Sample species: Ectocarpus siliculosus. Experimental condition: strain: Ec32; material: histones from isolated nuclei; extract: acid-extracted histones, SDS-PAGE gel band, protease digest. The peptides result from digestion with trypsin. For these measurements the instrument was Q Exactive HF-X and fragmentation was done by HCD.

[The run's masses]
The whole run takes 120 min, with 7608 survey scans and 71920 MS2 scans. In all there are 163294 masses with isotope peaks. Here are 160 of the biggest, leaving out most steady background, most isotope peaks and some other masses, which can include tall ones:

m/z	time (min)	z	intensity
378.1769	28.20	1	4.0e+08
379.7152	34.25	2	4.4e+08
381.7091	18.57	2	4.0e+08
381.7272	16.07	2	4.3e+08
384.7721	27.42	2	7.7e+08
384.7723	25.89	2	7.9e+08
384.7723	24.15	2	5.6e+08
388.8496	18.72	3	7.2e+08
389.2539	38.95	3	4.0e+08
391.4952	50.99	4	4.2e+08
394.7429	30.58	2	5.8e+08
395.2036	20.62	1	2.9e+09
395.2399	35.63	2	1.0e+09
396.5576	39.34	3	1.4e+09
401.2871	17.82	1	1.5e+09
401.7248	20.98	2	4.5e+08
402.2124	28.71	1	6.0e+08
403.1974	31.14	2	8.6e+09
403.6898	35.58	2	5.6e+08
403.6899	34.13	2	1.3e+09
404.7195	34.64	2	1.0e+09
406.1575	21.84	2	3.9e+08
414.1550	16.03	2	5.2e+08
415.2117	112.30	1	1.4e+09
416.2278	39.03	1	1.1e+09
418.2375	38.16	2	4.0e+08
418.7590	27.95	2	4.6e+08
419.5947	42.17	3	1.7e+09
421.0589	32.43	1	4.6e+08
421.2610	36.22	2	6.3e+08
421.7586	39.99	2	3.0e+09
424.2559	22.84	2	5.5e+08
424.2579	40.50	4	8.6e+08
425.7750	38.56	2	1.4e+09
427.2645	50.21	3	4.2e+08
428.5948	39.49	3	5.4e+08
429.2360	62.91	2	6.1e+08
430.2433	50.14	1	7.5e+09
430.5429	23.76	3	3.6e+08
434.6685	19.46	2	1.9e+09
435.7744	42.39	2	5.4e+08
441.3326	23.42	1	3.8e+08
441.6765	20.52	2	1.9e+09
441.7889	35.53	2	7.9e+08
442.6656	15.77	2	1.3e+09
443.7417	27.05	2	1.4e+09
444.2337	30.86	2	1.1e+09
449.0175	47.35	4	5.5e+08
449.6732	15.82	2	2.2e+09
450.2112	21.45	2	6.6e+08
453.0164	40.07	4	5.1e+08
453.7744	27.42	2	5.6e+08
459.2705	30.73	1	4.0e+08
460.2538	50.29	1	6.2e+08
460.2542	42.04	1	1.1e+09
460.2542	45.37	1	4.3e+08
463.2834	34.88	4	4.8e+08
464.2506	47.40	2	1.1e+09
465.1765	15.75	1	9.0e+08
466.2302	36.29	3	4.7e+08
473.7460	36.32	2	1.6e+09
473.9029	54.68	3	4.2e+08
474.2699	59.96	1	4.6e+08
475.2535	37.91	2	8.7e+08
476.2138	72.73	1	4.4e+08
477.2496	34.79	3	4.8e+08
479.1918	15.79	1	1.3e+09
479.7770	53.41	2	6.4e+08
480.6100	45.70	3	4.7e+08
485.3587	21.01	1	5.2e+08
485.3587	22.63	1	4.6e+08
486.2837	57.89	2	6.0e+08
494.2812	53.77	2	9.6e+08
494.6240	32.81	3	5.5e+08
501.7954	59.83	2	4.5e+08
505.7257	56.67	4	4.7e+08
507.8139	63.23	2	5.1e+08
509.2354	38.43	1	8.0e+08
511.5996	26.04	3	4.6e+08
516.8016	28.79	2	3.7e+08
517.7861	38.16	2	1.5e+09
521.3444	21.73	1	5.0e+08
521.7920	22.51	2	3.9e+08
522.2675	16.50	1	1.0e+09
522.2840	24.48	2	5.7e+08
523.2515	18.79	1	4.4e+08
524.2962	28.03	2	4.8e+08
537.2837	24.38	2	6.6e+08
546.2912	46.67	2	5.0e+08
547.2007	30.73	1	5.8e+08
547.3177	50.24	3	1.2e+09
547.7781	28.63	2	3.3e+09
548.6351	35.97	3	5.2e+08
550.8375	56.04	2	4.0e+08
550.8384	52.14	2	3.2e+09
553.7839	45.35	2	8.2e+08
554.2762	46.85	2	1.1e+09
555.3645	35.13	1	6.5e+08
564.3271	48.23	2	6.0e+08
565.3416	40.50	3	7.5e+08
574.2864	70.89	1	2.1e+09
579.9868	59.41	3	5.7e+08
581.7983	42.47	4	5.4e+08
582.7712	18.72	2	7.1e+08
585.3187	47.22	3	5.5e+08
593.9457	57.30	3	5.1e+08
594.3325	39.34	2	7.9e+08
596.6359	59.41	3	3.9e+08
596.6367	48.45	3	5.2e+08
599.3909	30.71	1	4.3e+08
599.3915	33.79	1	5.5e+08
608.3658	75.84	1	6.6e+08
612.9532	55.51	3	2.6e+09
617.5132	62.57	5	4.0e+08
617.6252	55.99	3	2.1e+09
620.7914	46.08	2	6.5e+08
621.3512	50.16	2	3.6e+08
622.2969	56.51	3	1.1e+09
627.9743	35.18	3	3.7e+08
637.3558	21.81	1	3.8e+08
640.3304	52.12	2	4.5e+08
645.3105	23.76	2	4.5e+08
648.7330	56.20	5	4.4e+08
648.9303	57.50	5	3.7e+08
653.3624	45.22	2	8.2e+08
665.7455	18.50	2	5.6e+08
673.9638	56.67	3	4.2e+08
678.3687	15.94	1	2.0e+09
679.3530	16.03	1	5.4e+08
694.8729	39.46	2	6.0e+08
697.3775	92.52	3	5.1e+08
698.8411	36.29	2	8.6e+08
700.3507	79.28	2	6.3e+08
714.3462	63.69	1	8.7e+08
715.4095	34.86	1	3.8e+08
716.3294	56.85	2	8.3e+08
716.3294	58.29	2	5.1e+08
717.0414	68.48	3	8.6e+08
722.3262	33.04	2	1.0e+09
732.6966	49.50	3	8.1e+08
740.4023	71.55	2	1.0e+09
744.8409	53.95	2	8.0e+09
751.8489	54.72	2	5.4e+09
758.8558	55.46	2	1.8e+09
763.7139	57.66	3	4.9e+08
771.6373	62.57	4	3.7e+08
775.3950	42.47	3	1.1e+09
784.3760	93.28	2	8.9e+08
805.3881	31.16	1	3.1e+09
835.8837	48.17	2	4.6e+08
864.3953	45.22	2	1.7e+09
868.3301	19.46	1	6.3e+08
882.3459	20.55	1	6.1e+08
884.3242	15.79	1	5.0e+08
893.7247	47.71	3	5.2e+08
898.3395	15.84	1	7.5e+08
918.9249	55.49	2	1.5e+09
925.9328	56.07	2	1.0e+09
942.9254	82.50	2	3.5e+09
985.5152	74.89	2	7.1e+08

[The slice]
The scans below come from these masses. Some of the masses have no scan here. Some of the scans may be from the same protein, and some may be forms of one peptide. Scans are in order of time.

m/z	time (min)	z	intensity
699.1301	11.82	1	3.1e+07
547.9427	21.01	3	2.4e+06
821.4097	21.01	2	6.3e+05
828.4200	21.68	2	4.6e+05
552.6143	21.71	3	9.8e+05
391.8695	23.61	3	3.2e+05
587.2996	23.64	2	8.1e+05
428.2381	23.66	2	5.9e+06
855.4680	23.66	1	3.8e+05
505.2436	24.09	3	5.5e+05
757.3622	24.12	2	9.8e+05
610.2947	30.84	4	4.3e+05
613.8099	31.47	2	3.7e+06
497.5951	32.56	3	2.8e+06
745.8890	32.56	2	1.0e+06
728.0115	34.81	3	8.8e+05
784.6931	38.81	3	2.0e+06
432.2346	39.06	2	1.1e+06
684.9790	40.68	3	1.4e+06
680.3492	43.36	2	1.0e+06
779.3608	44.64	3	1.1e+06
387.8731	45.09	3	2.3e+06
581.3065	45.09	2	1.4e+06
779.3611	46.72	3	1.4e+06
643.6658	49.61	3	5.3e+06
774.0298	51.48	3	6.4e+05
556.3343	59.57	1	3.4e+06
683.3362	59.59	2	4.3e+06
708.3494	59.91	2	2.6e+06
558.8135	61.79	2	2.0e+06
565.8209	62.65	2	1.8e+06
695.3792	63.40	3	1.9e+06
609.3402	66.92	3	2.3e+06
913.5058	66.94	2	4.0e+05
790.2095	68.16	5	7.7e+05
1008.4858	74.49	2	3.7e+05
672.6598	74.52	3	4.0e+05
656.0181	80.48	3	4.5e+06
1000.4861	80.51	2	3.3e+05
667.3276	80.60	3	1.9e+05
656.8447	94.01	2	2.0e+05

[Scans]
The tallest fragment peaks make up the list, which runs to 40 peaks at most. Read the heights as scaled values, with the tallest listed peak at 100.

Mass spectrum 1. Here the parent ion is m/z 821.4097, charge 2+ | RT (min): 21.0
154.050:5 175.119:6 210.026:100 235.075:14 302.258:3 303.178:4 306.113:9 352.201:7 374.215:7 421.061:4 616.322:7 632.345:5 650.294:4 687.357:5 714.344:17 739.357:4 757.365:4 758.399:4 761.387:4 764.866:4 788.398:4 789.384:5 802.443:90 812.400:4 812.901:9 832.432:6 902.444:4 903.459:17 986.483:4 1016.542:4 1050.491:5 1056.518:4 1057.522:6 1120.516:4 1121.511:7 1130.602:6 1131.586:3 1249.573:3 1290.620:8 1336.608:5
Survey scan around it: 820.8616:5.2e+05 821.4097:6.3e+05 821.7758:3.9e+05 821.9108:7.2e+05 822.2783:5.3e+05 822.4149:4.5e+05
Interpreted peaks: 632.345 -> y6 | 761.387 -> y7 +E | 832.432 -> y8 +A | 903.459 -> y9 +A | 1016.542 -> y10 +I | 1130.602 -> y11 +N | 1290.620 -> y12 +C[+57.0215] | 714.344 -> y13^2 +H | 764.866 -> y14^2 +T | 352.201 -> b3 +LTH | 739.357 -> b6 +C[+57.0215]NI | 1120.516 -> b11-H2O | 1121.511 -> b11-NH3 | 812.400 -> precursor-H2O^2 | 812.901 -> precursor-NH3^2
Candidate peptides:
1. LTHC[+57.0215]NIAAEGASNRK (0.99)
From: RRM domain-containing protein (Uncharacterized, D7FN41)

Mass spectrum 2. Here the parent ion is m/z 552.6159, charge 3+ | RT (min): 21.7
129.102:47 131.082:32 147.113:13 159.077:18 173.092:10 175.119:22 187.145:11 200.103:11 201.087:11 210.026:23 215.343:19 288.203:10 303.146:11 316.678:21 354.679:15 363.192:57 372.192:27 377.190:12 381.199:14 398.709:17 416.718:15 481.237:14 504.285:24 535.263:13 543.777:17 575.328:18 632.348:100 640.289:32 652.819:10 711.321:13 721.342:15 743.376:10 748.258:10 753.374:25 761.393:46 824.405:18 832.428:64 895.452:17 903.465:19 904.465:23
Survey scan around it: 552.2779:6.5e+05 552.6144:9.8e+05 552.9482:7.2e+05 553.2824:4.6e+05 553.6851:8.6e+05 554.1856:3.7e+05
Relative to scan 1, this peptide measures about 14.02 Da heavier. Recurring here: that scan's y6, y7, y8 and y9. Moved by the same mass: scan 1's b6 to 753.374.
Interpreted peaks: 147.113 -> y1 +K | 504.285 -> y4 +SNR | 575.328 -> y5 +A | 632.348 -> y6 +G | 316.678 -> y6^2 | 761.393 -> y7 +E | 381.199 -> y7^2 | 832.428 -> y8 +A | 416.718 -> y8^2 | 903.465 -> y9 +A | 652.819 -> y12^2 +C[+71.0371]NI | 481.237 -> y13^3 +H | 640.289 -> b5 | 753.374 -> b6 +I | 377.190 -> b6^2 | 824.405 -> b7 +A | 895.452 -> b8 +A | 129.102 -> y1-H2O | 743.376 -> y7-H2O | 372.192 -> y7-H2O^2 | 187.145 -> a2 | 131.082 -> int. AS-CO | 159.077 -> int. AS | 173.092 -> int. AE-CO | 201.087 -> int. AE
Candidate peptides:
1. LTHC[+71.0371]NIAAEGASNRK (0.75)
From: RRM domain-containing protein (Uncharacterized, D7FN41), if the peptide is right

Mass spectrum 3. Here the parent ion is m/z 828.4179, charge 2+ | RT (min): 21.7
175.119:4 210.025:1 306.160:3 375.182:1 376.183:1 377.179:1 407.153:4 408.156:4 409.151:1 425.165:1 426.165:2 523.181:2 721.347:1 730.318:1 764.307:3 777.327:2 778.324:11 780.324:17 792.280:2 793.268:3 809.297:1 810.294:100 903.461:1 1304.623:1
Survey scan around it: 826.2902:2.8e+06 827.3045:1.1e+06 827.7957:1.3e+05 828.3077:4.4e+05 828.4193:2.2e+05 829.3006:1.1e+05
Interpreted peaks: no assignments
Candidate peptides: not identified

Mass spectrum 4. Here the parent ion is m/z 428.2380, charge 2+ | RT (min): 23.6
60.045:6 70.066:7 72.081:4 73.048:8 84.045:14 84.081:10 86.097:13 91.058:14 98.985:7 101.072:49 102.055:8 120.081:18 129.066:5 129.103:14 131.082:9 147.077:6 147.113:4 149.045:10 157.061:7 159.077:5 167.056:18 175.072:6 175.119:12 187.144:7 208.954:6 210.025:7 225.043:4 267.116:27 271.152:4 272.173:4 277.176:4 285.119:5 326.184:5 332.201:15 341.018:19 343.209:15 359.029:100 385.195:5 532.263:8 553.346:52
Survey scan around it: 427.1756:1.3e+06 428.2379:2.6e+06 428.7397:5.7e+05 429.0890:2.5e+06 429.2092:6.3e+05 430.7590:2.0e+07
Interpreted peaks: 175.119 -> y1 +R | 343.209 -> y3 +PA | 553.346 -> y5 +PL | 277.176 -> y5^2 | 175.072 -> b2 +SS | 326.184 -> y3-NH3 | 157.061 -> b2-H2O | 285.119 -> b3-H2O | 60.045 -> a1 | 147.077 -> a2 | 70.066 -> P immonium | 84.045 -> Q-NH3 immonium | 86.097 -> L/I immonium | 101.072 -> Q immonium
Candidate peptides:
1. SSQPLPAR (0.99)
From: RRM domain-containing protein (Uncharacterized, D7FN41)

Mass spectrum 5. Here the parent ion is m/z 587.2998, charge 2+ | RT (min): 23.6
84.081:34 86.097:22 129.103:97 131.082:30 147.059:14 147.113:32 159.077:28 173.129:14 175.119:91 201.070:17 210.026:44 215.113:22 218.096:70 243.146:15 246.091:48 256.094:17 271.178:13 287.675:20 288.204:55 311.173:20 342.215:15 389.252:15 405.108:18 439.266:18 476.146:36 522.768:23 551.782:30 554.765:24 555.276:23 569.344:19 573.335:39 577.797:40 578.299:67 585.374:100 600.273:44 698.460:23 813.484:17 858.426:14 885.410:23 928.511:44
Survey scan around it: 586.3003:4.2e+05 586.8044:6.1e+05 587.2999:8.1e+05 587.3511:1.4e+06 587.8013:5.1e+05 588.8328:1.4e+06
Interpreted peaks: 147.113 -> y1 +K | 389.252 -> y3 +NK | 585.374 -> y5 +PV | 698.460 -> y6 +I | 813.484 -> y7 +D | 928.511 -> y8 +D | 551.782 -> y9^2 +C[+71.0371] | 246.091 -> b2 +AC[+71.0371] | 476.146 -> b4 +DD | 129.103 -> y1-H2O | 218.096 -> a2 | 578.299 -> precursor-H2O^2 | 311.173 -> int. PVN | 342.215 -> int. VNK | 405.108 -> int. C[+71.0371]DD | 439.266 -> int. PVNK | 84.081 -> K-NH3 immonium | 86.097 -> L/I immonium
Candidate peptides:
1. AC[+71.0371]DDIPVNKK (0.90)
From: RRM domain-containing protein (Uncharacterized, D7FN41)

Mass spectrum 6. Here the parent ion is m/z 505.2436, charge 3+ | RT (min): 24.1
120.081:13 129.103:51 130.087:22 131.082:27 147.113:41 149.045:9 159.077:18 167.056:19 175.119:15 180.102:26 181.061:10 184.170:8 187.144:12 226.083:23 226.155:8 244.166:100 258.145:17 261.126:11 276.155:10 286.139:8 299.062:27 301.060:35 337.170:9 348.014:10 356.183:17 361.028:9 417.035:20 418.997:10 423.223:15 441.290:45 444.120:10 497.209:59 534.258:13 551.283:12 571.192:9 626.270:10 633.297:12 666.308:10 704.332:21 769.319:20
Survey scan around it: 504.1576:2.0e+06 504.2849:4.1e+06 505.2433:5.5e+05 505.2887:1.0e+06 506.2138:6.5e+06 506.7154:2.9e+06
Interpreted peaks: 175.119 -> y1 +R | 633.297 -> y6 | 704.332 -> y7 +A | 626.270 -> b5 | 534.258 -> b10^2 | 187.144 -> a2
Candidate peptides:
1. LTHC[+57.0215]NIAAEGASNR (0.90)
From: RRM domain-containing protein (Uncharacterized, D7FN41)

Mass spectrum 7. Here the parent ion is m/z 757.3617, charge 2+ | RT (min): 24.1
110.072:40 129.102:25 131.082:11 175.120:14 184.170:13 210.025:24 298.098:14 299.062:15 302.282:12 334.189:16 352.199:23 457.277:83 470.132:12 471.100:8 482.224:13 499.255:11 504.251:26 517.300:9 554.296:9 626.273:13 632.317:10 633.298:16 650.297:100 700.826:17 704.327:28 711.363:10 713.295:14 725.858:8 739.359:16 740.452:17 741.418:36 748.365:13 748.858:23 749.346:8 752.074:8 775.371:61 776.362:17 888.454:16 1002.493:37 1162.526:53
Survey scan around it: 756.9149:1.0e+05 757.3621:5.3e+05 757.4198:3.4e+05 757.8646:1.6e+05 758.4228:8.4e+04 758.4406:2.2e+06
The same neutral mass as scan 6, in a different charge state and at about the same time. The peaks in common include scan 6's b5, y1, y6 and y7.
Interpreted peaks: 175.120 -> y1 +R | 504.251 -> y5 | 633.298 -> y6 +E | 704.327 -> y7 +A | 775.371 -> y8 +A | 888.454 -> y9 +I | 1002.493 -> y10 +N | 1162.526 -> y11 +C[+57.0215] | 650.297 -> y12^2 +H | 700.826 -> y13^2 +T | 352.199 -> b3 +LTH | 626.273 -> b5 +C[+57.0215]N | 739.359 -> b6 +I | 334.189 -> b3-H2O | 711.363 -> a6 | 748.365 -> precursor-H2O^2 | 748.858 -> precursor-NH3^2 | 298.098 -> int. HC[+57.0215] | 110.072 -> H immonium
Candidate peptides:
1. LTHC[+57.0215]NIAAEGASNR (0.99)
From: RRM domain-containing protein (Uncharacterized, D7FN41)

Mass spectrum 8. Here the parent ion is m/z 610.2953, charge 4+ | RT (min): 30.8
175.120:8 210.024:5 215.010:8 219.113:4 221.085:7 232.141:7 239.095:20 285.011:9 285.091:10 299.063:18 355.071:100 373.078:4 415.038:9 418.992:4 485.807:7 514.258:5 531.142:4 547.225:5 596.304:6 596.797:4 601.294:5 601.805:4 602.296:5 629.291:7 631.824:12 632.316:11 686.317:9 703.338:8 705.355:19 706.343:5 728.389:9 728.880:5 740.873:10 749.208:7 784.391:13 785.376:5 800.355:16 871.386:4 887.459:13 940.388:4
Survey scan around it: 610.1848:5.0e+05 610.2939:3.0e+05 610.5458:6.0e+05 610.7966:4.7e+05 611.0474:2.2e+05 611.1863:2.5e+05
Interpreted peaks: 596.304 -> y10^2 | 631.824 -> y11^2 +A | 705.355 -> y12^2 +F | 740.873 -> y13^2 +A | 784.391 -> y14^2 +S | 514.258 -> b4 | 629.291 -> b5 +D | 686.317 -> b6 +G | 800.355 -> b7 +N | 871.386 -> b8 +A | 601.294 -> a5
Candidate peptides:
1. RLDEDGNASAFAENTAESRKEK (0.90)
From: RRM domain-containing protein (Uncharacterized, D7FN41)

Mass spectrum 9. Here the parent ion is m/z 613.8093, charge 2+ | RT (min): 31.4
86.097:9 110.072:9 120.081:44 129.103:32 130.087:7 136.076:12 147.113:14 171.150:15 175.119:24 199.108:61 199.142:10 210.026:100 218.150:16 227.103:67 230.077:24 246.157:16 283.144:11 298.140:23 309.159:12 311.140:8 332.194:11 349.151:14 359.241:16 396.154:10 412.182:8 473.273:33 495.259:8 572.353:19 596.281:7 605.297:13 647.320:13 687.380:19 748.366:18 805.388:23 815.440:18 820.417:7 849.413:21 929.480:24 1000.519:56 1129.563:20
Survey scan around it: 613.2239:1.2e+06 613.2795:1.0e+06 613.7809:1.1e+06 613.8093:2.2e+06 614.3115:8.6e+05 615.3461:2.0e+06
Interpreted peaks: 175.119 -> y1 +R | 246.157 -> y2 +A | 359.241 -> y3 +L | 572.353 -> y5 +NV | 687.380 -> y6 +D | 815.440 -> y7 +Q | 929.480 -> y8 +N | 1000.519 -> y9 +A | 1129.563 -> y10 +E | 227.103 -> b2 +PE | 298.140 -> b3 +A | 412.182 -> b4 +N | 199.108 -> a2 | 605.297 -> precursor-NH3^2 | 230.077 -> int. DN | 86.097 -> L/I immonium
Candidate peptides:
1. PEANQDNVLAR (0.99)
From: Photosystem I P700 chlorophyll a apoprotein A2 (psaB, D1J7A4)

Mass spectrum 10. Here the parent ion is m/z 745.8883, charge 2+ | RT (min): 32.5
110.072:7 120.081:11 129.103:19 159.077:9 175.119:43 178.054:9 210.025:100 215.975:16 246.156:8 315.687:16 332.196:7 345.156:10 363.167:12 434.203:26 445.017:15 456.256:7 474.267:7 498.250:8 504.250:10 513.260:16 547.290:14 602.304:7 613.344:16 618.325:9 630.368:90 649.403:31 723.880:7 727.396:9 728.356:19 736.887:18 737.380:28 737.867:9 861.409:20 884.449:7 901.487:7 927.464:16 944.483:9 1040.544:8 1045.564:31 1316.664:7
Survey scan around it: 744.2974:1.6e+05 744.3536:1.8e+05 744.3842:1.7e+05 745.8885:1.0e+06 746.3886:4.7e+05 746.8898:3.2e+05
Interpreted peaks: 175.119 -> y1 +R | 630.368 -> y5 | 944.483 -> y8 +AQD | 363.167 -> b3 +FSQ | 434.203 -> b4 +A | 547.290 -> b5 +L | 618.325 -> b6 +A | 861.409 -> b8 +QD | 1316.664 -> b12 | 613.344 -> y5-NH3 | 927.464 -> y8-NH3 | 1040.544 -> y9-NH3 | 345.156 -> b3-H2O | 736.887 -> precursor-H2O^2 | 737.380 -> precursor-NH3^2 | 456.256 -> int. PTTR | 120.081 -> F immonium
Candidate peptides:
1. FSQALAQDPTTRR (0.99)
From: Photosystem I P700 chlorophyll a apoprotein A2 (psaB, D1J7A4)

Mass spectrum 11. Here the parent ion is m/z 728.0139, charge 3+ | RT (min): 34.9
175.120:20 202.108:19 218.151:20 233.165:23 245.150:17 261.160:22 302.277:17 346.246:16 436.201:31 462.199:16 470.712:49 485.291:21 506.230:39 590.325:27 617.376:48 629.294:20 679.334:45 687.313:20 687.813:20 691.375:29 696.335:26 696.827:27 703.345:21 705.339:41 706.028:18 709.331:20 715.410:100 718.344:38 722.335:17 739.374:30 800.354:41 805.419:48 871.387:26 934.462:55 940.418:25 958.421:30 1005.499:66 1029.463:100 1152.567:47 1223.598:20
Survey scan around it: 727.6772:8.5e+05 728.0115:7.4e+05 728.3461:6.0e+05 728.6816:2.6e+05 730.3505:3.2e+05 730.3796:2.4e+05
Interpreted peaks: 590.325 -> y5 | 691.375 -> y6 +T | 805.419 -> y7 +N | 934.462 -> y8 +E | 1005.499 -> y9 +A | 1152.567 -> y10 +F | 1223.598 -> y11 +A | 629.294 -> b5 | 800.354 -> b7 +GN | 871.387 -> b8 +A | 436.201 -> b8^2 | 958.421 -> b9 +S | 1029.463 -> b10 +A | 940.418 -> b9-H2O | 470.712 -> b9-H2O^2 | 506.230 -> b10-H2O^2 | 462.199 -> int. FAEN
Candidate peptides:
1. RLDEDGNASAFAENTAESRK with an M+1 precursor (0.99)
From: RRM domain-containing protein (Uncharacterized, D7FN41)

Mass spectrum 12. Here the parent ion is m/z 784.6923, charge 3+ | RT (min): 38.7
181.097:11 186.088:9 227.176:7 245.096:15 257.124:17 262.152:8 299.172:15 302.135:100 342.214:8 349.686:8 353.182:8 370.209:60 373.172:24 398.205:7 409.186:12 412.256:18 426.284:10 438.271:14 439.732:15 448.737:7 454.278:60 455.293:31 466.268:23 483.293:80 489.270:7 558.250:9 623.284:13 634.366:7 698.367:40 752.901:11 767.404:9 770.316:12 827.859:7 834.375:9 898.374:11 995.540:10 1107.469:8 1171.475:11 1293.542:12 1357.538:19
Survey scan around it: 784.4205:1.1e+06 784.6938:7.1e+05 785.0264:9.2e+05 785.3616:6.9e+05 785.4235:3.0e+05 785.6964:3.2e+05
Interpreted peaks: 262.152 -> y2 +SR | 770.316 -> y6 | 898.374 -> y7 +Q | 1171.475 -> y10 +GSE | 1357.538 -> y12 +GE | 827.859 -> y15^2 +PTV | 454.278 -> b4 | 698.367 -> b6 +PM[+15.9949] | 349.686 -> b6^2 | 448.737 -> b8^2 +PT | 995.540 -> b9 +V | 634.366 -> b6-CH4SO | 439.732 -> b8-H2O^2 | 489.270 -> b9-H2O^2 | 426.284 -> a4
Candidate peptides:
1. RTPVPM[+15.9949]PTVGEGSEQMDVM[+31.9898]SR (0.25)
2. RTPVPM[+15.9949]PTVGEGSEQM[+31.9898]DVMSR (0.15)
From: ATP-dependent Clp protease proteolytic subunit (clpP, D7G5V8), if the peptide is right

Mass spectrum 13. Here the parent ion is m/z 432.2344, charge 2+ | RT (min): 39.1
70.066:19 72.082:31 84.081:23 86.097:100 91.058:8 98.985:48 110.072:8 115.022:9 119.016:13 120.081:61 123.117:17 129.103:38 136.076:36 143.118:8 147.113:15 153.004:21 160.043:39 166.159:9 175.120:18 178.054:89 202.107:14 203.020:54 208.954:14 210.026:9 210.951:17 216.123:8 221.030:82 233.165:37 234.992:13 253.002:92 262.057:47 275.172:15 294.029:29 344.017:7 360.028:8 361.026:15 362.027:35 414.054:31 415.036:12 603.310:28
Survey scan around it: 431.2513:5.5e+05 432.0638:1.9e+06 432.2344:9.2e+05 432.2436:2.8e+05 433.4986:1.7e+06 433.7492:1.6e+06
Interpreted peaks: 147.113 -> y1 +K | 275.172 -> y3 +GA | 603.310 -> y7 | 129.103 -> y1-H2O | 233.165 -> a2 | 72.082 -> V immonium | 84.081 -> K-NH3 immonium | 86.097 -> L/I immonium | 120.081 -> F immonium
Candidate peptides:
1. LFGGVDGAK (0.90)
From: glutathione-disulfide reductase (GSR, D7G8E2)

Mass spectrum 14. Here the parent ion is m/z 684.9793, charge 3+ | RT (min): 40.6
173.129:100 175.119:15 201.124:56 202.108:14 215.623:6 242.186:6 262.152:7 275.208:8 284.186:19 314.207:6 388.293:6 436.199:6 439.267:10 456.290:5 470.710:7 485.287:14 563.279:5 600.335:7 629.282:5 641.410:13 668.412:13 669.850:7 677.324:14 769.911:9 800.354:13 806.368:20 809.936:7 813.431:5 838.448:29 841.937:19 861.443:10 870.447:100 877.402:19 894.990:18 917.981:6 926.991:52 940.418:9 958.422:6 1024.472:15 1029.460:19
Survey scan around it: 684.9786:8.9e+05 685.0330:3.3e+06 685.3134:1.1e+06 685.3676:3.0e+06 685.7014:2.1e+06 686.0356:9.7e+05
Interpreted peaks: 175.119 -> y1 +R | 262.152 -> y2 +S | 563.279 -> y5 +TAE | 677.324 -> y6 +N | 806.368 -> y7 +E | 877.402 -> y8 +A | 1024.472 -> y9 +F | 800.354 -> b7 | 436.199 -> b8^2 +A | 958.422 -> b9 +S | 1029.460 -> b10 +A | 940.418 -> b9-H2O | 470.710 -> b9-H2O^2
Candidate peptides:
1. RLDEDGNASAFAENTAESR (0.99)
From: RRM domain-containing protein (Uncharacterized, D7FN41)

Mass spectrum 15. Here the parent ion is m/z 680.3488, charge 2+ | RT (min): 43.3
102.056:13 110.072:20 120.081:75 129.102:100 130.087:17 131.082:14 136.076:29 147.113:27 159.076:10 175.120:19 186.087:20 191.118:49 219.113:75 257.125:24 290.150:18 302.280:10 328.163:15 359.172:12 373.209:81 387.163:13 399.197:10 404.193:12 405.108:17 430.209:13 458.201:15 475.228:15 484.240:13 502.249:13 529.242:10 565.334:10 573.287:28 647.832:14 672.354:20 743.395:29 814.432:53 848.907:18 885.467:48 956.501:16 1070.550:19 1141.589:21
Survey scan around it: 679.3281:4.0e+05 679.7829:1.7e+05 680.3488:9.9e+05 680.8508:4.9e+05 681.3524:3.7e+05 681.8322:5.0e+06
Interpreted peaks: 147.113 -> y1 +K | 373.209 -> y3 +PE | 502.249 -> y4 +E | 573.287 -> y5 +A | 672.354 -> y6 +V | 743.395 -> y7 +A | 814.432 -> y8 +A | 885.467 -> y9 +A | 956.501 -> y10 +A | 1070.550 -> y11 +N | 1141.589 -> y12 +A | 219.113 -> b2 +FA | 290.150 -> b3 +A | 404.193 -> b4 +N | 475.228 -> b5 +A | 129.102 -> y1-H2O | 130.087 -> y1-NH3 | 484.240 -> y4-H2O | 387.163 -> b4-NH3 | 458.201 -> b5-NH3 | 529.242 -> b6-NH3 | 191.118 -> a2 | 186.087 -> int. AN | 257.125 -> int. AAN | 328.163 -> int. AANA | 102.056 -> E immonium | 120.081 -> F immonium
Candidate peptides:
1. FAANAAAAVAEPEK (0.99)
From: RRM domain-containing protein (Uncharacterized, D7FN41)

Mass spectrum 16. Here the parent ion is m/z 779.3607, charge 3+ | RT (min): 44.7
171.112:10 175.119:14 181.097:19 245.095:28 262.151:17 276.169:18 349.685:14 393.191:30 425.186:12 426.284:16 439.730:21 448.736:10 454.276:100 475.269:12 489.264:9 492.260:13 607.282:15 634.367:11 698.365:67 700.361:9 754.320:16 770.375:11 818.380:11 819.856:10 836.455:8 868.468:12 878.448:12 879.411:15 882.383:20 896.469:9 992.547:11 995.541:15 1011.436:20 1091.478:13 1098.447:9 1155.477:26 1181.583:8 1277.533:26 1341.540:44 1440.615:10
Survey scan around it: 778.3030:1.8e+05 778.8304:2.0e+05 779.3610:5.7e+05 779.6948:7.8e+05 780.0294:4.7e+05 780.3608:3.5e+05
Interpreted peaks: 175.119 -> y1 +R | 262.151 -> y2 +S | 393.191 -> y3 +M | 492.260 -> y4 +V | 607.282 -> y5 +D | 754.320 -> y6 +M[+15.9949] | 882.383 -> y7 +Q | 1098.447 -> y9 +SE | 1155.477 -> y10 +G | 1341.540 -> y12 +GE | 1440.615 -> y13 +V | 819.856 -> y15^2 +PT | 454.276 -> b4 | 276.169 -> b5^2 +P | 698.365 -> b6 +M[+15.9949] | 349.685 -> b6^2 | 896.469 -> b8 +PT | 448.736 -> b8^2 | 995.541 -> b9 +V | 818.380 -> y7-CH4SO | 1091.478 -> y10-CH4SO | 1277.533 -> y12-CH4SO | 634.367 -> b6-CH4SO | 878.448 -> b8-H2O | 439.730 -> b8-H2O^2 | 489.264 -> b9-H2O^2 | 426.284 -> a4 | 868.468 -> a8 | 245.095 -> int. PM[+15.9949]
Candidate peptides:
1. RTPVPM[+15.9949]PTVGEGSEQM[+15.9949]DVMSR (0.99)
From: ATP-dependent Clp protease proteolytic subunit (clpP, D7G5V8)

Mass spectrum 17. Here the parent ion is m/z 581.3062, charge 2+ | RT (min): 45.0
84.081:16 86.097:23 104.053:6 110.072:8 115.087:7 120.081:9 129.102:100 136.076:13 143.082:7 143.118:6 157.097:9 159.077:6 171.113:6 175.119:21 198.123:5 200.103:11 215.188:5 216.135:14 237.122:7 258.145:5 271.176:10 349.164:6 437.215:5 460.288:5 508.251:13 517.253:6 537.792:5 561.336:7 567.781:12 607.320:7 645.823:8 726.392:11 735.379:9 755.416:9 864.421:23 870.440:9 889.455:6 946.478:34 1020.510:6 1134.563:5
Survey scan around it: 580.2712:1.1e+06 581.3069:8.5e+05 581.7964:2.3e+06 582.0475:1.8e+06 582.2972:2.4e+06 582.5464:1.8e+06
Interpreted peaks: 175.119 -> y1 +R | 726.392 -> y6 | 889.455 -> y7 +Y | 946.478 -> y8 +G | 537.792 -> y9^2 +K | 216.135 -> b2 +SK | 198.123 -> b2-H2O | 84.081 -> K-NH3 immonium | 120.081 -> F immonium | 136.076 -> Y immonium
Candidate peptides:
1. SKGYGFVTFR (0.99)
From: RRM domain-containing protein (Uncharacterized, D7FN41)
Apparently also in the isolation window: KYSQGNVSAVGVTYDGHTALTR (4+), giving 460.288 -> y4 | 561.336 -> y5 | 755.416 -> y7 | 864.421 -> b8 | 870.440 -> y8

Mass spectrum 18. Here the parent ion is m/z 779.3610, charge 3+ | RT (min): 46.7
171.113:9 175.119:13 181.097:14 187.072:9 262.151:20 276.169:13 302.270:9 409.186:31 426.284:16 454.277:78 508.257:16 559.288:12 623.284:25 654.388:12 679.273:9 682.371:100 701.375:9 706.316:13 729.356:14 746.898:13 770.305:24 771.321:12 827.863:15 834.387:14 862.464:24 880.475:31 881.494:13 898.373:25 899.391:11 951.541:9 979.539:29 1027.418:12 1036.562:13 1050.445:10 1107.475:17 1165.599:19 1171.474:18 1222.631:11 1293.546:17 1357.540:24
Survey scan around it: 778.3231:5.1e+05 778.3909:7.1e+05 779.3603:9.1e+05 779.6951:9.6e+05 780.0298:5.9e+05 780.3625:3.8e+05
The same precursor as scan 16, but 2 min later. A modification may sit on another residue here, which would move the fragments between the two sites. Recurring here: that scan's b4, b5^2, y1 and y2.
Interpreted peaks: 175.119 -> y1 +R | 262.151 -> y2 +S | 409.186 -> y3 +M[+15.9949] | 508.257 -> y4 +V | 623.284 -> y5 +D | 898.373 -> y7 +QM[+15.9949] | 1027.418 -> y8 +E | 1171.474 -> y10 +GS | 1357.540 -> y12 +GE | 679.273 -> y12^2 | 827.863 -> y15^2 +PTV | 454.277 -> b4 | 276.169 -> b5^2 +P | 682.371 -> b6 +M | 880.475 -> b8 +PT | 979.539 -> b9 +V | 1036.562 -> b10 +G | 1165.599 -> b11 +E | 1222.631 -> b12 +G | 559.288 -> y5-CH4SO | 706.316 -> y6-CH4SO | 1107.475 -> y10-CH4SO | 1293.546 -> y12-CH4SO | 862.464 -> b8-H2O | 426.284 -> a4 | 951.541 -> a9 | 187.072 -> int. GE
Candidate peptides:
1. RTPVPMPTVGEGSEQM[+15.9949]DVM[+15.9949]SR (0.99)
From: ATP-dependent Clp protease proteolytic subunit (clpP, D7G5V8)

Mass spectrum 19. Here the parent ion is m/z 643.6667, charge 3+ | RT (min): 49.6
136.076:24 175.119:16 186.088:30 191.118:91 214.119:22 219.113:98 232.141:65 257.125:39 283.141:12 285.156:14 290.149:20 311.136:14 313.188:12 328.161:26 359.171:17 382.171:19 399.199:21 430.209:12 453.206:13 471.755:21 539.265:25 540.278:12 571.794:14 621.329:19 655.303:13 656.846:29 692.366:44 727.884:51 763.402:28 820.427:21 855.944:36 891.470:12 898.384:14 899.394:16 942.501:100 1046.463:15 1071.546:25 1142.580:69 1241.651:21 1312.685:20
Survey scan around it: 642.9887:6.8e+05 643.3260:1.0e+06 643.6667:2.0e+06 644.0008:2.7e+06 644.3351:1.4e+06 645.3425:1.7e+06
Relative to scan 15, this peptide measures about 569.30 Da heavier. Shared peaks include scan 15's b2 and b3. Moved by the same mass: that scan's y3 to 942.501 (y8 here), y4 to 1071.546 (y9 here), y5 to 1142.580 (y10 here), y6 to 1241.651 (y11 here), y7 to 1312.685 (y12 here).
Interpreted peaks: 175.119 -> y1 +R | 232.141 -> y2 +G | 942.501 -> y8 | 471.755 -> y8^2 | 1071.546 -> y9 +E | 1142.580 -> y10 +A | 571.794 -> y10^2 | 1241.651 -> y11 +V | 621.329 -> y11^2 | 1312.685 -> y12 +A | 656.846 -> y12^2 | 692.366 -> y13^2 +A | 727.884 -> y14^2 +A | 763.402 -> y15^2 +A | 820.427 -> y16^2 +N | 855.944 -> y17^2 +A | 891.470 -> y18^2 +A | 219.113 -> b2 +FA | 290.149 -> b3 +A | 191.118 -> a2 | 186.088 -> int. AN | 214.119 -> int. AAA | 257.125 -> int. AAN | 285.156 -> int. AAAA | 313.188 -> int. AAAV | 328.161 -> int. AANA
Candidate peptides:
1. FAANAAAAVAEPEKQLDGR (0.99)
From: RRM domain-containing protein (Uncharacterized, D7FN41)

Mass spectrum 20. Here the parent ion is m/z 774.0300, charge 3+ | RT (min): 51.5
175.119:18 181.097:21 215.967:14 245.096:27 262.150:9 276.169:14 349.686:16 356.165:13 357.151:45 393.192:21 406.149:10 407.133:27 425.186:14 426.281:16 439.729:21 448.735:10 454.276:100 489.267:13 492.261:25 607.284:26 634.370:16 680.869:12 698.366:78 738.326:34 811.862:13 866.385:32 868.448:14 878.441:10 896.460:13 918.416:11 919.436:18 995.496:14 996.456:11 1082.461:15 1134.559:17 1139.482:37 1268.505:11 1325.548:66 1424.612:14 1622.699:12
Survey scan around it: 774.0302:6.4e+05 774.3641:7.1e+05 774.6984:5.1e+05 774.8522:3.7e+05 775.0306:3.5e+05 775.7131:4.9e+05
Compared with scan 16, the neutral mass is about 15.99 Da lighter. Shared peaks include scan 16's b6^2, b8, b8^2, y1, y2, y3, y4 and y5. Moved by the same mass: that scan's y6 to 738.326, y7 to 866.385, y9 to 1082.461, y10 to 1139.482, y12 to 1325.548.
Interpreted peaks: 175.119 -> y1 +R | 262.150 -> y2 +S | 393.192 -> y3 +M | 492.261 -> y4 +V | 607.284 -> y5 +D | 738.326 -> y6 +M | 866.385 -> y7 +Q | 1082.461 -> y9 +SE | 1139.482 -> y10 +G | 1325.548 -> y12 +GE | 1424.612 -> y13 +V | 1622.699 -> y15 +PT | 811.862 -> y15^2 | 454.276 -> b4 | 276.169 -> b5^2 +P | 698.366 -> b6 +M[+15.9949] | 349.686 -> b6^2 | 896.460 -> b8 +PT | 448.735 -> b8^2 | 425.186 -> y7-NH3^2 | 634.370 -> b6-CH4SO | 439.729 -> b8-H2O^2 | 489.267 -> b9-H2O^2 | 426.281 -> a4 | 245.096 -> int. PM[+15.9949]
Candidate peptides:
1. RTPVPM[+15.9949]PTVGEGSEQMDVMSR (0.99)
From: ATP-dependent Clp protease proteolytic subunit (clpP, D7G5V8)

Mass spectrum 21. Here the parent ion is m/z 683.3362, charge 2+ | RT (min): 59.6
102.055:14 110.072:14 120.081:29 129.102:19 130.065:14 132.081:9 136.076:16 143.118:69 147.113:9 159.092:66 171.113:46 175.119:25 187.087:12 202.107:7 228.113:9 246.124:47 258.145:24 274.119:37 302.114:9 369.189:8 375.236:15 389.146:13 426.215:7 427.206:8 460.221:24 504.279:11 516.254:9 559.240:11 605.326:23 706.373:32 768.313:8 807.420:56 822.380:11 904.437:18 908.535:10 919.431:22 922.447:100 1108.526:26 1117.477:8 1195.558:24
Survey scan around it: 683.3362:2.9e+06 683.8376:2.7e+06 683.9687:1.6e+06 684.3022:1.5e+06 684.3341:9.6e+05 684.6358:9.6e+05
Interpreted peaks: 175.119 -> y1 +R | 375.236 -> y3 +SL | 504.279 -> y4 +E | 605.326 -> y5 +T | 706.373 -> y6 +T | 807.420 -> y7 +T | 922.447 -> y8 +D | 1108.526 -> y9 +W | 1195.558 -> y10 +S | 171.113 -> b2 +GL | 258.145 -> b3 +S | 904.437 -> y8-H2O | 426.215 -> b4-H2O | 143.118 -> a2 | 246.124 -> int. SW-CO | 274.119 -> int. SW | 302.114 -> int. WD | 389.146 -> int. SWD | 102.055 -> E immonium | 159.092 -> W immonium
Candidate peptides:
1. GLSWDTTTESLR (0.99)
From: RRM domain-containing protein (Uncharacterized, D7FN41)

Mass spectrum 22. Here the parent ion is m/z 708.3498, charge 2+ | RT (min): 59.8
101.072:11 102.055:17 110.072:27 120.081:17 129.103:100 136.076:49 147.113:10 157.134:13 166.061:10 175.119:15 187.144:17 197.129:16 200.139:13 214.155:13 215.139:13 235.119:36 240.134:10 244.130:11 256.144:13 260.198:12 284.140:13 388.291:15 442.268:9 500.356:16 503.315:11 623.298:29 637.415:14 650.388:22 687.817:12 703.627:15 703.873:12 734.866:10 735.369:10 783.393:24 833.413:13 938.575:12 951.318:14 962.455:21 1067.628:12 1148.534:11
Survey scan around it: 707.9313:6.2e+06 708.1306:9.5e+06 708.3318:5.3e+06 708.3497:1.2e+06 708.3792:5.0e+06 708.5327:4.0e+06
Interpreted peaks: 175.119 -> y1 +R | 833.413 -> y7 | 962.455 -> y8 +E | 1148.534 -> y9 +W | 623.298 -> y10^2 +P | 101.072 -> Q immonium | 102.055 -> E immonium
Candidate peptides:
1. GLPWETNDQSLR (0.90)
From: RRM domain-containing protein (Uncharacterized, D7FN41)
Apparently also in the isolation window: QLEDGRTLSDYNIQKESTLHLVLR (4+), giving 500.356 -> y4 | 637.415 -> y5 | 938.575 -> y8 | 1067.628 -> y9

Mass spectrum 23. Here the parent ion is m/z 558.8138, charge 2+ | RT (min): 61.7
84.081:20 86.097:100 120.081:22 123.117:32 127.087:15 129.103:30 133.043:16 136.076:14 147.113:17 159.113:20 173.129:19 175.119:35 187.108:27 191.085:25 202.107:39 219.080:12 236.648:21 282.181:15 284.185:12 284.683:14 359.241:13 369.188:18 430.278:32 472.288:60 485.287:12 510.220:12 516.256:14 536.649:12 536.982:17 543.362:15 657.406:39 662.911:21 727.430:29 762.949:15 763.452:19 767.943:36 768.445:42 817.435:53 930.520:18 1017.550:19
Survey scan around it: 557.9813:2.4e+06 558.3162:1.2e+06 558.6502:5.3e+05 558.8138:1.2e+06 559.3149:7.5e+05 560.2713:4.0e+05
Interpreted peaks: 175.119 -> y1 +R | 359.241 -> y3 +AL | 430.278 -> y4 +A | 543.362 -> y5 +L | 657.406 -> y6 +N | 817.435 -> y7 +C[+57.0215] | 930.520 -> y8 +L | 1017.550 -> y9 +S | 187.108 -> b2 +VS | 282.181 -> b3-H2O | 159.113 -> a2 | 86.097 -> L/I immonium | 133.043 -> C(cam) immonium
Candidate peptides:
1. VSLC[+57.0215]NLAALR (0.99)
From: RRM domain-containing protein (Uncharacterized, D7FN41)

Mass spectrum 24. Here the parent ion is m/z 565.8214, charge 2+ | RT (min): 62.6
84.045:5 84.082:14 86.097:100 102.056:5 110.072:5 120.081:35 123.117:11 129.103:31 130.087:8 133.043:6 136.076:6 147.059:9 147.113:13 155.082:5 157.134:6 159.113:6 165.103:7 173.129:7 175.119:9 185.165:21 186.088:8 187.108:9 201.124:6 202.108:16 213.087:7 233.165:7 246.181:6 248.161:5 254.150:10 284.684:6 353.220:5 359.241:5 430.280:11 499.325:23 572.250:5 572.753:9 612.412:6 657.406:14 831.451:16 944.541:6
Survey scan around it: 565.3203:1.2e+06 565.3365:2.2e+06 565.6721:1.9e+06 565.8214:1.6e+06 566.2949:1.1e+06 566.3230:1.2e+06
Against scan 23, this peptide measures about 14.02 Da heavier. The peaks in common include scan 23's b2, y1, y3, y4 and y6. Moved by the same mass: scan 23's y7 to 831.451, y8 to 944.541.
Interpreted peaks: 175.119 -> y1 +R | 359.241 -> y3 +AL | 430.280 -> y4 +A | 657.406 -> y6 +NL | 831.451 -> y7 +C[+71.0371] | 944.541 -> y8 +L | 187.108 -> b2 +VS | 159.113 -> a2 | 86.097 -> L/I immonium
Candidate peptides:
1. VSLC[+71.0371]NLAALR (0.90)
From: RRM domain-containing protein (Uncharacterized, D7FN41)

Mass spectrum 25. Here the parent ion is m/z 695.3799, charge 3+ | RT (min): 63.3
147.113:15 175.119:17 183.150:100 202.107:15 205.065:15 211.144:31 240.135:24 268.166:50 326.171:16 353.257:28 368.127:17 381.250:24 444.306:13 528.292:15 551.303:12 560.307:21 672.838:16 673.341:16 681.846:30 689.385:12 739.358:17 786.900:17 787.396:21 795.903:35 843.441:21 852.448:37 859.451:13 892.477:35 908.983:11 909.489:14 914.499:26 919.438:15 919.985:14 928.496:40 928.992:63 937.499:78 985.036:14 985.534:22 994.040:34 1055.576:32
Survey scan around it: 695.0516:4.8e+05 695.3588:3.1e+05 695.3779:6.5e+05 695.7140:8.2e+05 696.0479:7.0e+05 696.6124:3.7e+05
Interpreted peaks: 147.113 -> y1 +K | 787.396 -> b6 | 919.985 -> b15^2 | 240.135 -> b2-H2O | 689.385 -> precursor-H2O^3
Candidate peptides:
1. EKLETWLKPLDN[+0.9840]EQLVK (0.25)
2. EKLETWLKPLDNEQLVK with an M+1 precursor (0.10)
3. EKLETWLKPLDNEQ[+0.9840]LVK (0.05)
From: RRM domain-containing protein (Uncharacterized, D7FN41), if the peptide is right

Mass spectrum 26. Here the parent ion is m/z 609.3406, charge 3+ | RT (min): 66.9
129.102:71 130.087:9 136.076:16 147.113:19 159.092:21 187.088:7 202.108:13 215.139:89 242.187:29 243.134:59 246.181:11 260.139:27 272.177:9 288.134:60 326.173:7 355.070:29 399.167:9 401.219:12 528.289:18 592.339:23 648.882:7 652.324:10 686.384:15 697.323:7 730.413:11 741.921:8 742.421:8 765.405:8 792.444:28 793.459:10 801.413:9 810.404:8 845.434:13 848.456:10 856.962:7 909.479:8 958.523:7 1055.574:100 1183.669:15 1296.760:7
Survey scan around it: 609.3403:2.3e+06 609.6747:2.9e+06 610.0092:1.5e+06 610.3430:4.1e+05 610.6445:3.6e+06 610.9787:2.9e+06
Interpreted peaks: 147.113 -> y1 +K | 246.181 -> y2 +V | 730.413 -> y6 | 845.434 -> y7 +D | 958.523 -> y8 +L | 1055.574 -> y9 +P | 528.289 -> y9^2 | 1183.669 -> y10 +K | 592.339 -> y10^2 | 1296.760 -> y11 +L | 648.882 -> y11^2 | 741.921 -> y12^2 +W | 792.444 -> y13^2 +T | 856.962 -> y14^2 +E | 243.134 -> b2 +LE | 129.102 -> y1-H2O | 130.087 -> y1-NH3 | 848.456 -> y14-NH3^2 | 326.173 -> b3-H2O | 215.139 -> a2 | 242.187 -> int. LK | 260.139 -> int. TW-CO | 288.134 -> int. TW | 401.219 -> int. TWL | 159.092 -> W immonium | 742.421 -> y12^2 13C
Candidate peptides:
1. LETWLKPLDNEQLVK (0.99)
From: RRM domain-containing protein (Uncharacterized, D7FN41)

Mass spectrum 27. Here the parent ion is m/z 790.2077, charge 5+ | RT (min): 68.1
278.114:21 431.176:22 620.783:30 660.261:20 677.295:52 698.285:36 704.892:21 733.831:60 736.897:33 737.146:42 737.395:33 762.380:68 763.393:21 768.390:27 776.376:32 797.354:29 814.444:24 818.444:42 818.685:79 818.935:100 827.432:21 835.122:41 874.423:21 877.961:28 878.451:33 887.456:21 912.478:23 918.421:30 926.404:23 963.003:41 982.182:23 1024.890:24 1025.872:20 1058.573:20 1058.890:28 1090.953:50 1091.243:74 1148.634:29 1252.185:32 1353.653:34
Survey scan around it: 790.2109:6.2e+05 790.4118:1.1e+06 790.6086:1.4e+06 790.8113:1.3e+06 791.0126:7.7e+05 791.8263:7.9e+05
Interpreted peaks: 827.432 -> y14^2 | 877.961 -> y15^2 +T | 963.003 -> y17^2 +GL | 1252.185 -> y23^2 | 835.122 -> y23^3 | 1024.890 -> y28^3 | 1058.573 -> y29^3 +T | 677.295 -> b6 | 660.261 -> b6-NH3 | 762.380 -> b14-H2O^2
Candidate peptides:
1. ADYNNVPTVVFSHPPIGTIGLTEEQAIKEHGEDKIK (0.60)
From: glutathione-disulfide reductase (GSR, D7G8E2), if the peptide is right

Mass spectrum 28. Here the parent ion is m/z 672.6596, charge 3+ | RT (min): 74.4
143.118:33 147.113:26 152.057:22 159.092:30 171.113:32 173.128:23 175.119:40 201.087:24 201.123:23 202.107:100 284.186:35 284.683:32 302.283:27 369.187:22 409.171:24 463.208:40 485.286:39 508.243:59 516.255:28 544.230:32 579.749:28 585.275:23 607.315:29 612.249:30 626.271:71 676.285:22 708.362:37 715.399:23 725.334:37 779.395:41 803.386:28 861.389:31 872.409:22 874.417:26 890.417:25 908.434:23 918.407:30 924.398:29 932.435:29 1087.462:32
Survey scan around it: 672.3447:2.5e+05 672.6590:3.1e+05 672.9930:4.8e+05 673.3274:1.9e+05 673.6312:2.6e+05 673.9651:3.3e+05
Interpreted peaks: 147.113 -> y1 +K | 409.171 -> y3 +M[+15.9949]D | 508.243 -> y4 +V | 607.315 -> y5 +V | 708.362 -> y6 +T | 779.395 -> y7 +A | 908.434 -> y8 +E | 171.113 -> b2 +AV | 924.398 -> b8 | 715.399 -> y7-CH4SO | 890.417 -> y8-H2O | 143.118 -> a2
Candidate peptides:
1. AVFEQYGEIAEATVVM[+15.9949]DK (0.99)
From: RRM domain-containing protein (Uncharacterized, D7FN41)

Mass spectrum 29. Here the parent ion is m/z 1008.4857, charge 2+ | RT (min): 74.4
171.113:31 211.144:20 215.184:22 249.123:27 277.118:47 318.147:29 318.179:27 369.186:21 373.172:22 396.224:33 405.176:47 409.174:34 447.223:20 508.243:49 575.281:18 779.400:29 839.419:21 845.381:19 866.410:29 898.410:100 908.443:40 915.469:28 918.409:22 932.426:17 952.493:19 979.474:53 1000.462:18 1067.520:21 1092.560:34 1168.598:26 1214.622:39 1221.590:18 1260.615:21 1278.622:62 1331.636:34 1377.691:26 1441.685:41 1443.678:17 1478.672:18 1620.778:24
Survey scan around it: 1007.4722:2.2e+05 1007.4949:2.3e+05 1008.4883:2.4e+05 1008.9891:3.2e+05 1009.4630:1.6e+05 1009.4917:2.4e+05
Same neutral mass as scan 28, in a different charge state and at about the same time. Shared peaks include scan 28's b2, y3, y4, y7 and y8.
Interpreted peaks: 409.174 -> y3 +M[+15.9949]DK | 508.243 -> y4 +V | 779.400 -> y7 +ATV | 908.443 -> y8 +E | 979.474 -> y9 +A | 1092.560 -> y10 +I | 1221.590 -> y11 +E | 1278.622 -> y12 +G | 1441.685 -> y13 +Y | 171.113 -> b2 +AV | 318.179 -> b3 +F | 447.223 -> b4 +E | 575.281 -> b5 +Q | 1214.622 -> y12-CH4SO | 1260.615 -> y12-H2O | 1377.691 -> y13-CH4SO | 373.172 -> int. AEAT | 405.176 -> int. FEQ
Candidate peptides:
1. AVFEQYGEIAEATVVM[+15.9949]DK (0.99)
From: RRM domain-containing protein (Uncharacterized, D7FN41)

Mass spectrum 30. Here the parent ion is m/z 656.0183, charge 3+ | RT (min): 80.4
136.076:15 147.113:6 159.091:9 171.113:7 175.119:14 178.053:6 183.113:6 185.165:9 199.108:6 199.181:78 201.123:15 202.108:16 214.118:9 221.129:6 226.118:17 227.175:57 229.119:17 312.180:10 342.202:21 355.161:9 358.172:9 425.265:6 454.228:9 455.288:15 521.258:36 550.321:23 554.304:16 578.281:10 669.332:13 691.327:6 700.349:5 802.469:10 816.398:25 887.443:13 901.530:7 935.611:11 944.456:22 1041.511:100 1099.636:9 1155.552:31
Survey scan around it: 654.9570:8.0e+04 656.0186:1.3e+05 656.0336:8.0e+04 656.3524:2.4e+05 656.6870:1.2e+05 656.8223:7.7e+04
Interpreted peaks: 175.119 -> y1 +R | 312.180 -> y2 +H | 425.265 -> y3 +I | 554.304 -> y4 +E | 669.332 -> y5 +D | 816.398 -> y6 +F | 887.443 -> y7 +A | 944.456 -> y8 +G | 1041.511 -> y9 +P | 521.258 -> y9^2 | 1155.552 -> y10 +N | 578.281 -> y10^2 | 227.175 -> b2 +LL | 455.288 -> b4 +LD | 691.327 -> y13-NH3^2 | 199.181 -> a2 | 171.113 -> int. IG | 201.123 -> int. LD-CO | 214.118 -> int. VN | 226.118 -> int. PGA | 229.119 -> int. LD | 342.202 -> int. LLD | 358.172 -> int. GSVN
Candidate peptides:
1. LLLDIGSVNPGAFDEIHR (0.99)
From: RRM domain-containing protein (Uncharacterized, D7FN41)

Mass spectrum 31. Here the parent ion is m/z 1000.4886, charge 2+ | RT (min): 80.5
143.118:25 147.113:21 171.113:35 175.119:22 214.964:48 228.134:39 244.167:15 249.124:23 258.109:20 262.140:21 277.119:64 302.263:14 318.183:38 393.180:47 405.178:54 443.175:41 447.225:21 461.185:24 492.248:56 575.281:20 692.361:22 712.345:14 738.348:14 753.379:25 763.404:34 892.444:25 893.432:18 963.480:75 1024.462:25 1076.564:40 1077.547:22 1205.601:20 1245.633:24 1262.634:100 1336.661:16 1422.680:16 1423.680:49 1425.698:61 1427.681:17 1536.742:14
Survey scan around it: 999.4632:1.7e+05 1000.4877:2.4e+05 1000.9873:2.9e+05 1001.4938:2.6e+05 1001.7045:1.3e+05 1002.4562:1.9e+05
Compared with scan 29, this peptide measures about 15.99 Da lighter. Shared peaks include that scan's b2, b3, b4 and b5. Moved by the same mass: scan 29's y3 to 393.180, y4 to 492.248, y7 to 763.404, y8 to 892.444, y9 to 963.480.
Interpreted peaks: 147.113 -> y1 +K | 262.140 -> y2 +D | 393.180 -> y3 +M | 492.248 -> y4 +V | 692.361 -> y6 +TV | 763.404 -> y7 +A | 892.444 -> y8 +E | 963.480 -> y9 +A | 1076.564 -> y10 +I | 1205.601 -> y11 +E | 1262.634 -> y12 +G | 1425.698 -> y13 +Y | 171.113 -> b2 +AV | 318.183 -> b3 +F | 447.225 -> b4 +E | 575.281 -> b5 +Q | 738.348 -> b6 +Y | 1536.742 -> y14-NH3 | 143.118 -> a2 | 249.124 -> int. FE-CO | 258.109 -> int. EQ | 277.119 -> int. FE | 405.178 -> int. FEQ
Candidate peptides:
1. AVFEQYGEIAEATVVMDK (0.99)
From: RRM domain-containing protein (Uncharacterized, D7FN41)

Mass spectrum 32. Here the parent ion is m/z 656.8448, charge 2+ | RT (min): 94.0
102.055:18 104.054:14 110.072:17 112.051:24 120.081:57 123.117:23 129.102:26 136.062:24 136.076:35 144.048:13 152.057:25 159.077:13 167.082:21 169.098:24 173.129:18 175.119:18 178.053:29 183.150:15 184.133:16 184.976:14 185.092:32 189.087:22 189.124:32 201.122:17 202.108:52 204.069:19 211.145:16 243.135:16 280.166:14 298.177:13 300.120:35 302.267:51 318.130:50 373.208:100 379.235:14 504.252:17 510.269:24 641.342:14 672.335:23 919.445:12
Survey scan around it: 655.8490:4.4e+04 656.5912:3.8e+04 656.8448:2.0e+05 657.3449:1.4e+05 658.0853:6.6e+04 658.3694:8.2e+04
Interpreted peaks: 189.124 -> y2 +LG | 373.208 -> y4 +PS | 504.252 -> y5 +M | 672.335 -> y7 +PA | 189.087 -> b2 +TS | 318.130 -> b3 +E | 300.120 -> b3-H2O | 280.166 -> int. PSL-H2O | 298.177 -> int. PSL | 379.235 -> int. PLPA | 102.055 -> E immonium | 104.054 -> M immonium
Candidate peptides:
1. TSELPLPAMPSLG (0.99)
From: ATP-dependent Clp protease proteolytic subunit (clpP, D7G5V8)

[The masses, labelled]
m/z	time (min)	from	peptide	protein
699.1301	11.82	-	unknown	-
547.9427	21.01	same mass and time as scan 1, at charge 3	LTHC[+57.0215]NIAAEGASNRK	Uncharacterized
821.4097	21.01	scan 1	LTHC[+57.0215]NIAAEGASNRK	Uncharacterized
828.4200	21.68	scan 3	unknown	-
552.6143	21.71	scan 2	LTHC[+71.0371]NIAAEGASNRK (uncertain)	Uncharacterized, if the peptide is right
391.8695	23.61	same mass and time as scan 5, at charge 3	AC[+71.0371]DDIPVNKK	Uncharacterized
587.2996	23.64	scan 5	AC[+71.0371]DDIPVNKK	Uncharacterized
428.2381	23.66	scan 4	SSQPLPAR	Uncharacterized
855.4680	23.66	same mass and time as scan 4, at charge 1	SSQPLPAR	Uncharacterized
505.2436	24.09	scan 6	LTHC[+57.0215]NIAAEGASNR	Uncharacterized
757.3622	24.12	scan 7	LTHC[+57.0215]NIAAEGASNR	Uncharacterized
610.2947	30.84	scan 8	RLDEDGNASAFAENTAESRKEK	Uncharacterized
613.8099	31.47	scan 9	PEANQDNVLAR	psaB
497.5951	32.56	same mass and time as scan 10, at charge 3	FSQALAQDPTTRR	psaB
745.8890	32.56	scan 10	FSQALAQDPTTRR	psaB
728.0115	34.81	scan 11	RLDEDGNASAFAENTAESRK with an M+1 precursor	Uncharacterized
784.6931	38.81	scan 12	RTPVPM[+15.9949]PTVGEGSEQMDVM[+31.9898]SR (only a guess)	clpP, if the peptide is right
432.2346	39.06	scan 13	LFGGVDGAK	GSR
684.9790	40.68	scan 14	RLDEDGNASAFAENTAESR	Uncharacterized
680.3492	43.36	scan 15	FAANAAAAVAEPEK	Uncharacterized
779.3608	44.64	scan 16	RTPVPM[+15.9949]PTVGEGSEQM[+15.9949]DVMSR	clpP
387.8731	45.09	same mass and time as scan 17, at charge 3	SKGYGFVTFR	Uncharacterized
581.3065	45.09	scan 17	SKGYGFVTFR	Uncharacterized
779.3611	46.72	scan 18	RTPVPMPTVGEGSEQM[+15.9949]DVM[+15.9949]SR	clpP
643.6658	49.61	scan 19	FAANAAAAVAEPEKQLDGR	Uncharacterized
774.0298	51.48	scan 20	RTPVPM[+15.9949]PTVGEGSEQMDVMSR	clpP
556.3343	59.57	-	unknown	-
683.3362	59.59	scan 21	GLSWDTTTESLR	Uncharacterized
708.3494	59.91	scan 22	GLPWETNDQSLR	Uncharacterized
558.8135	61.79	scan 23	VSLC[+57.0215]NLAALR	Uncharacterized
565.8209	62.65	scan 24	VSLC[+71.0371]NLAALR	Uncharacterized
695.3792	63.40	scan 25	EKLETWLKPLDN[+0.9840]EQLVK (only a guess)	Uncharacterized, if the peptide is right
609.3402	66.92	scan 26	LETWLKPLDNEQLVK	Uncharacterized
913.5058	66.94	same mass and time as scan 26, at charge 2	LETWLKPLDNEQLVK	Uncharacterized
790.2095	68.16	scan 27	ADYNNVPTVVFSHPPIGTIGLTEEQAIKEHGEDKIK (uncertain)	GSR, if the peptide is right
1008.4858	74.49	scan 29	AVFEQYGEIAEATVVM[+15.9949]DK	Uncharacterized
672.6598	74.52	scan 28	AVFEQYGEIAEATVVM[+15.9949]DK	Uncharacterized
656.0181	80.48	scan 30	LLLDIGSVNPGAFDEIHR	Uncharacterized
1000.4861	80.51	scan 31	AVFEQYGEIAEATVVMDK	Uncharacterized
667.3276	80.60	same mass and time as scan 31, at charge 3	AVFEQYGEIAEATVVMDK	Uncharacterized
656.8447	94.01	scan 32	TSELPLPAMPSLG	clpP

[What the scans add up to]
- Scans 1, 4, 5, 6, 7, 8, 11, 14, 15, 17, 19, 21, 22, 23, 24, 26, 28, 29, 30 and 31: 16 peptides of RRM domain-containing protein (Uncharacterized, D7FN41). These scans cover residues 100-164, 169-198, 232-249, 287-298 and 321-364 of its 470 residues. Scans 2 and 25 may belong here too.
- Scans 9 and 10: 2 peptides of Photosystem I P700 chlorophyll a apoprotein A2 (psaB, D1J7A4). These scans cover residues 8-20 and 400-410 of its 734 residues.
- Scans 16, 18, 20 and 32: 2 peptides of ATP-dependent Clp protease proteolytic subunit (clpP, D7G5V8). These scans cover residues 61-81 and 252-264 of its 264 residues. Scan 12 may belong here too.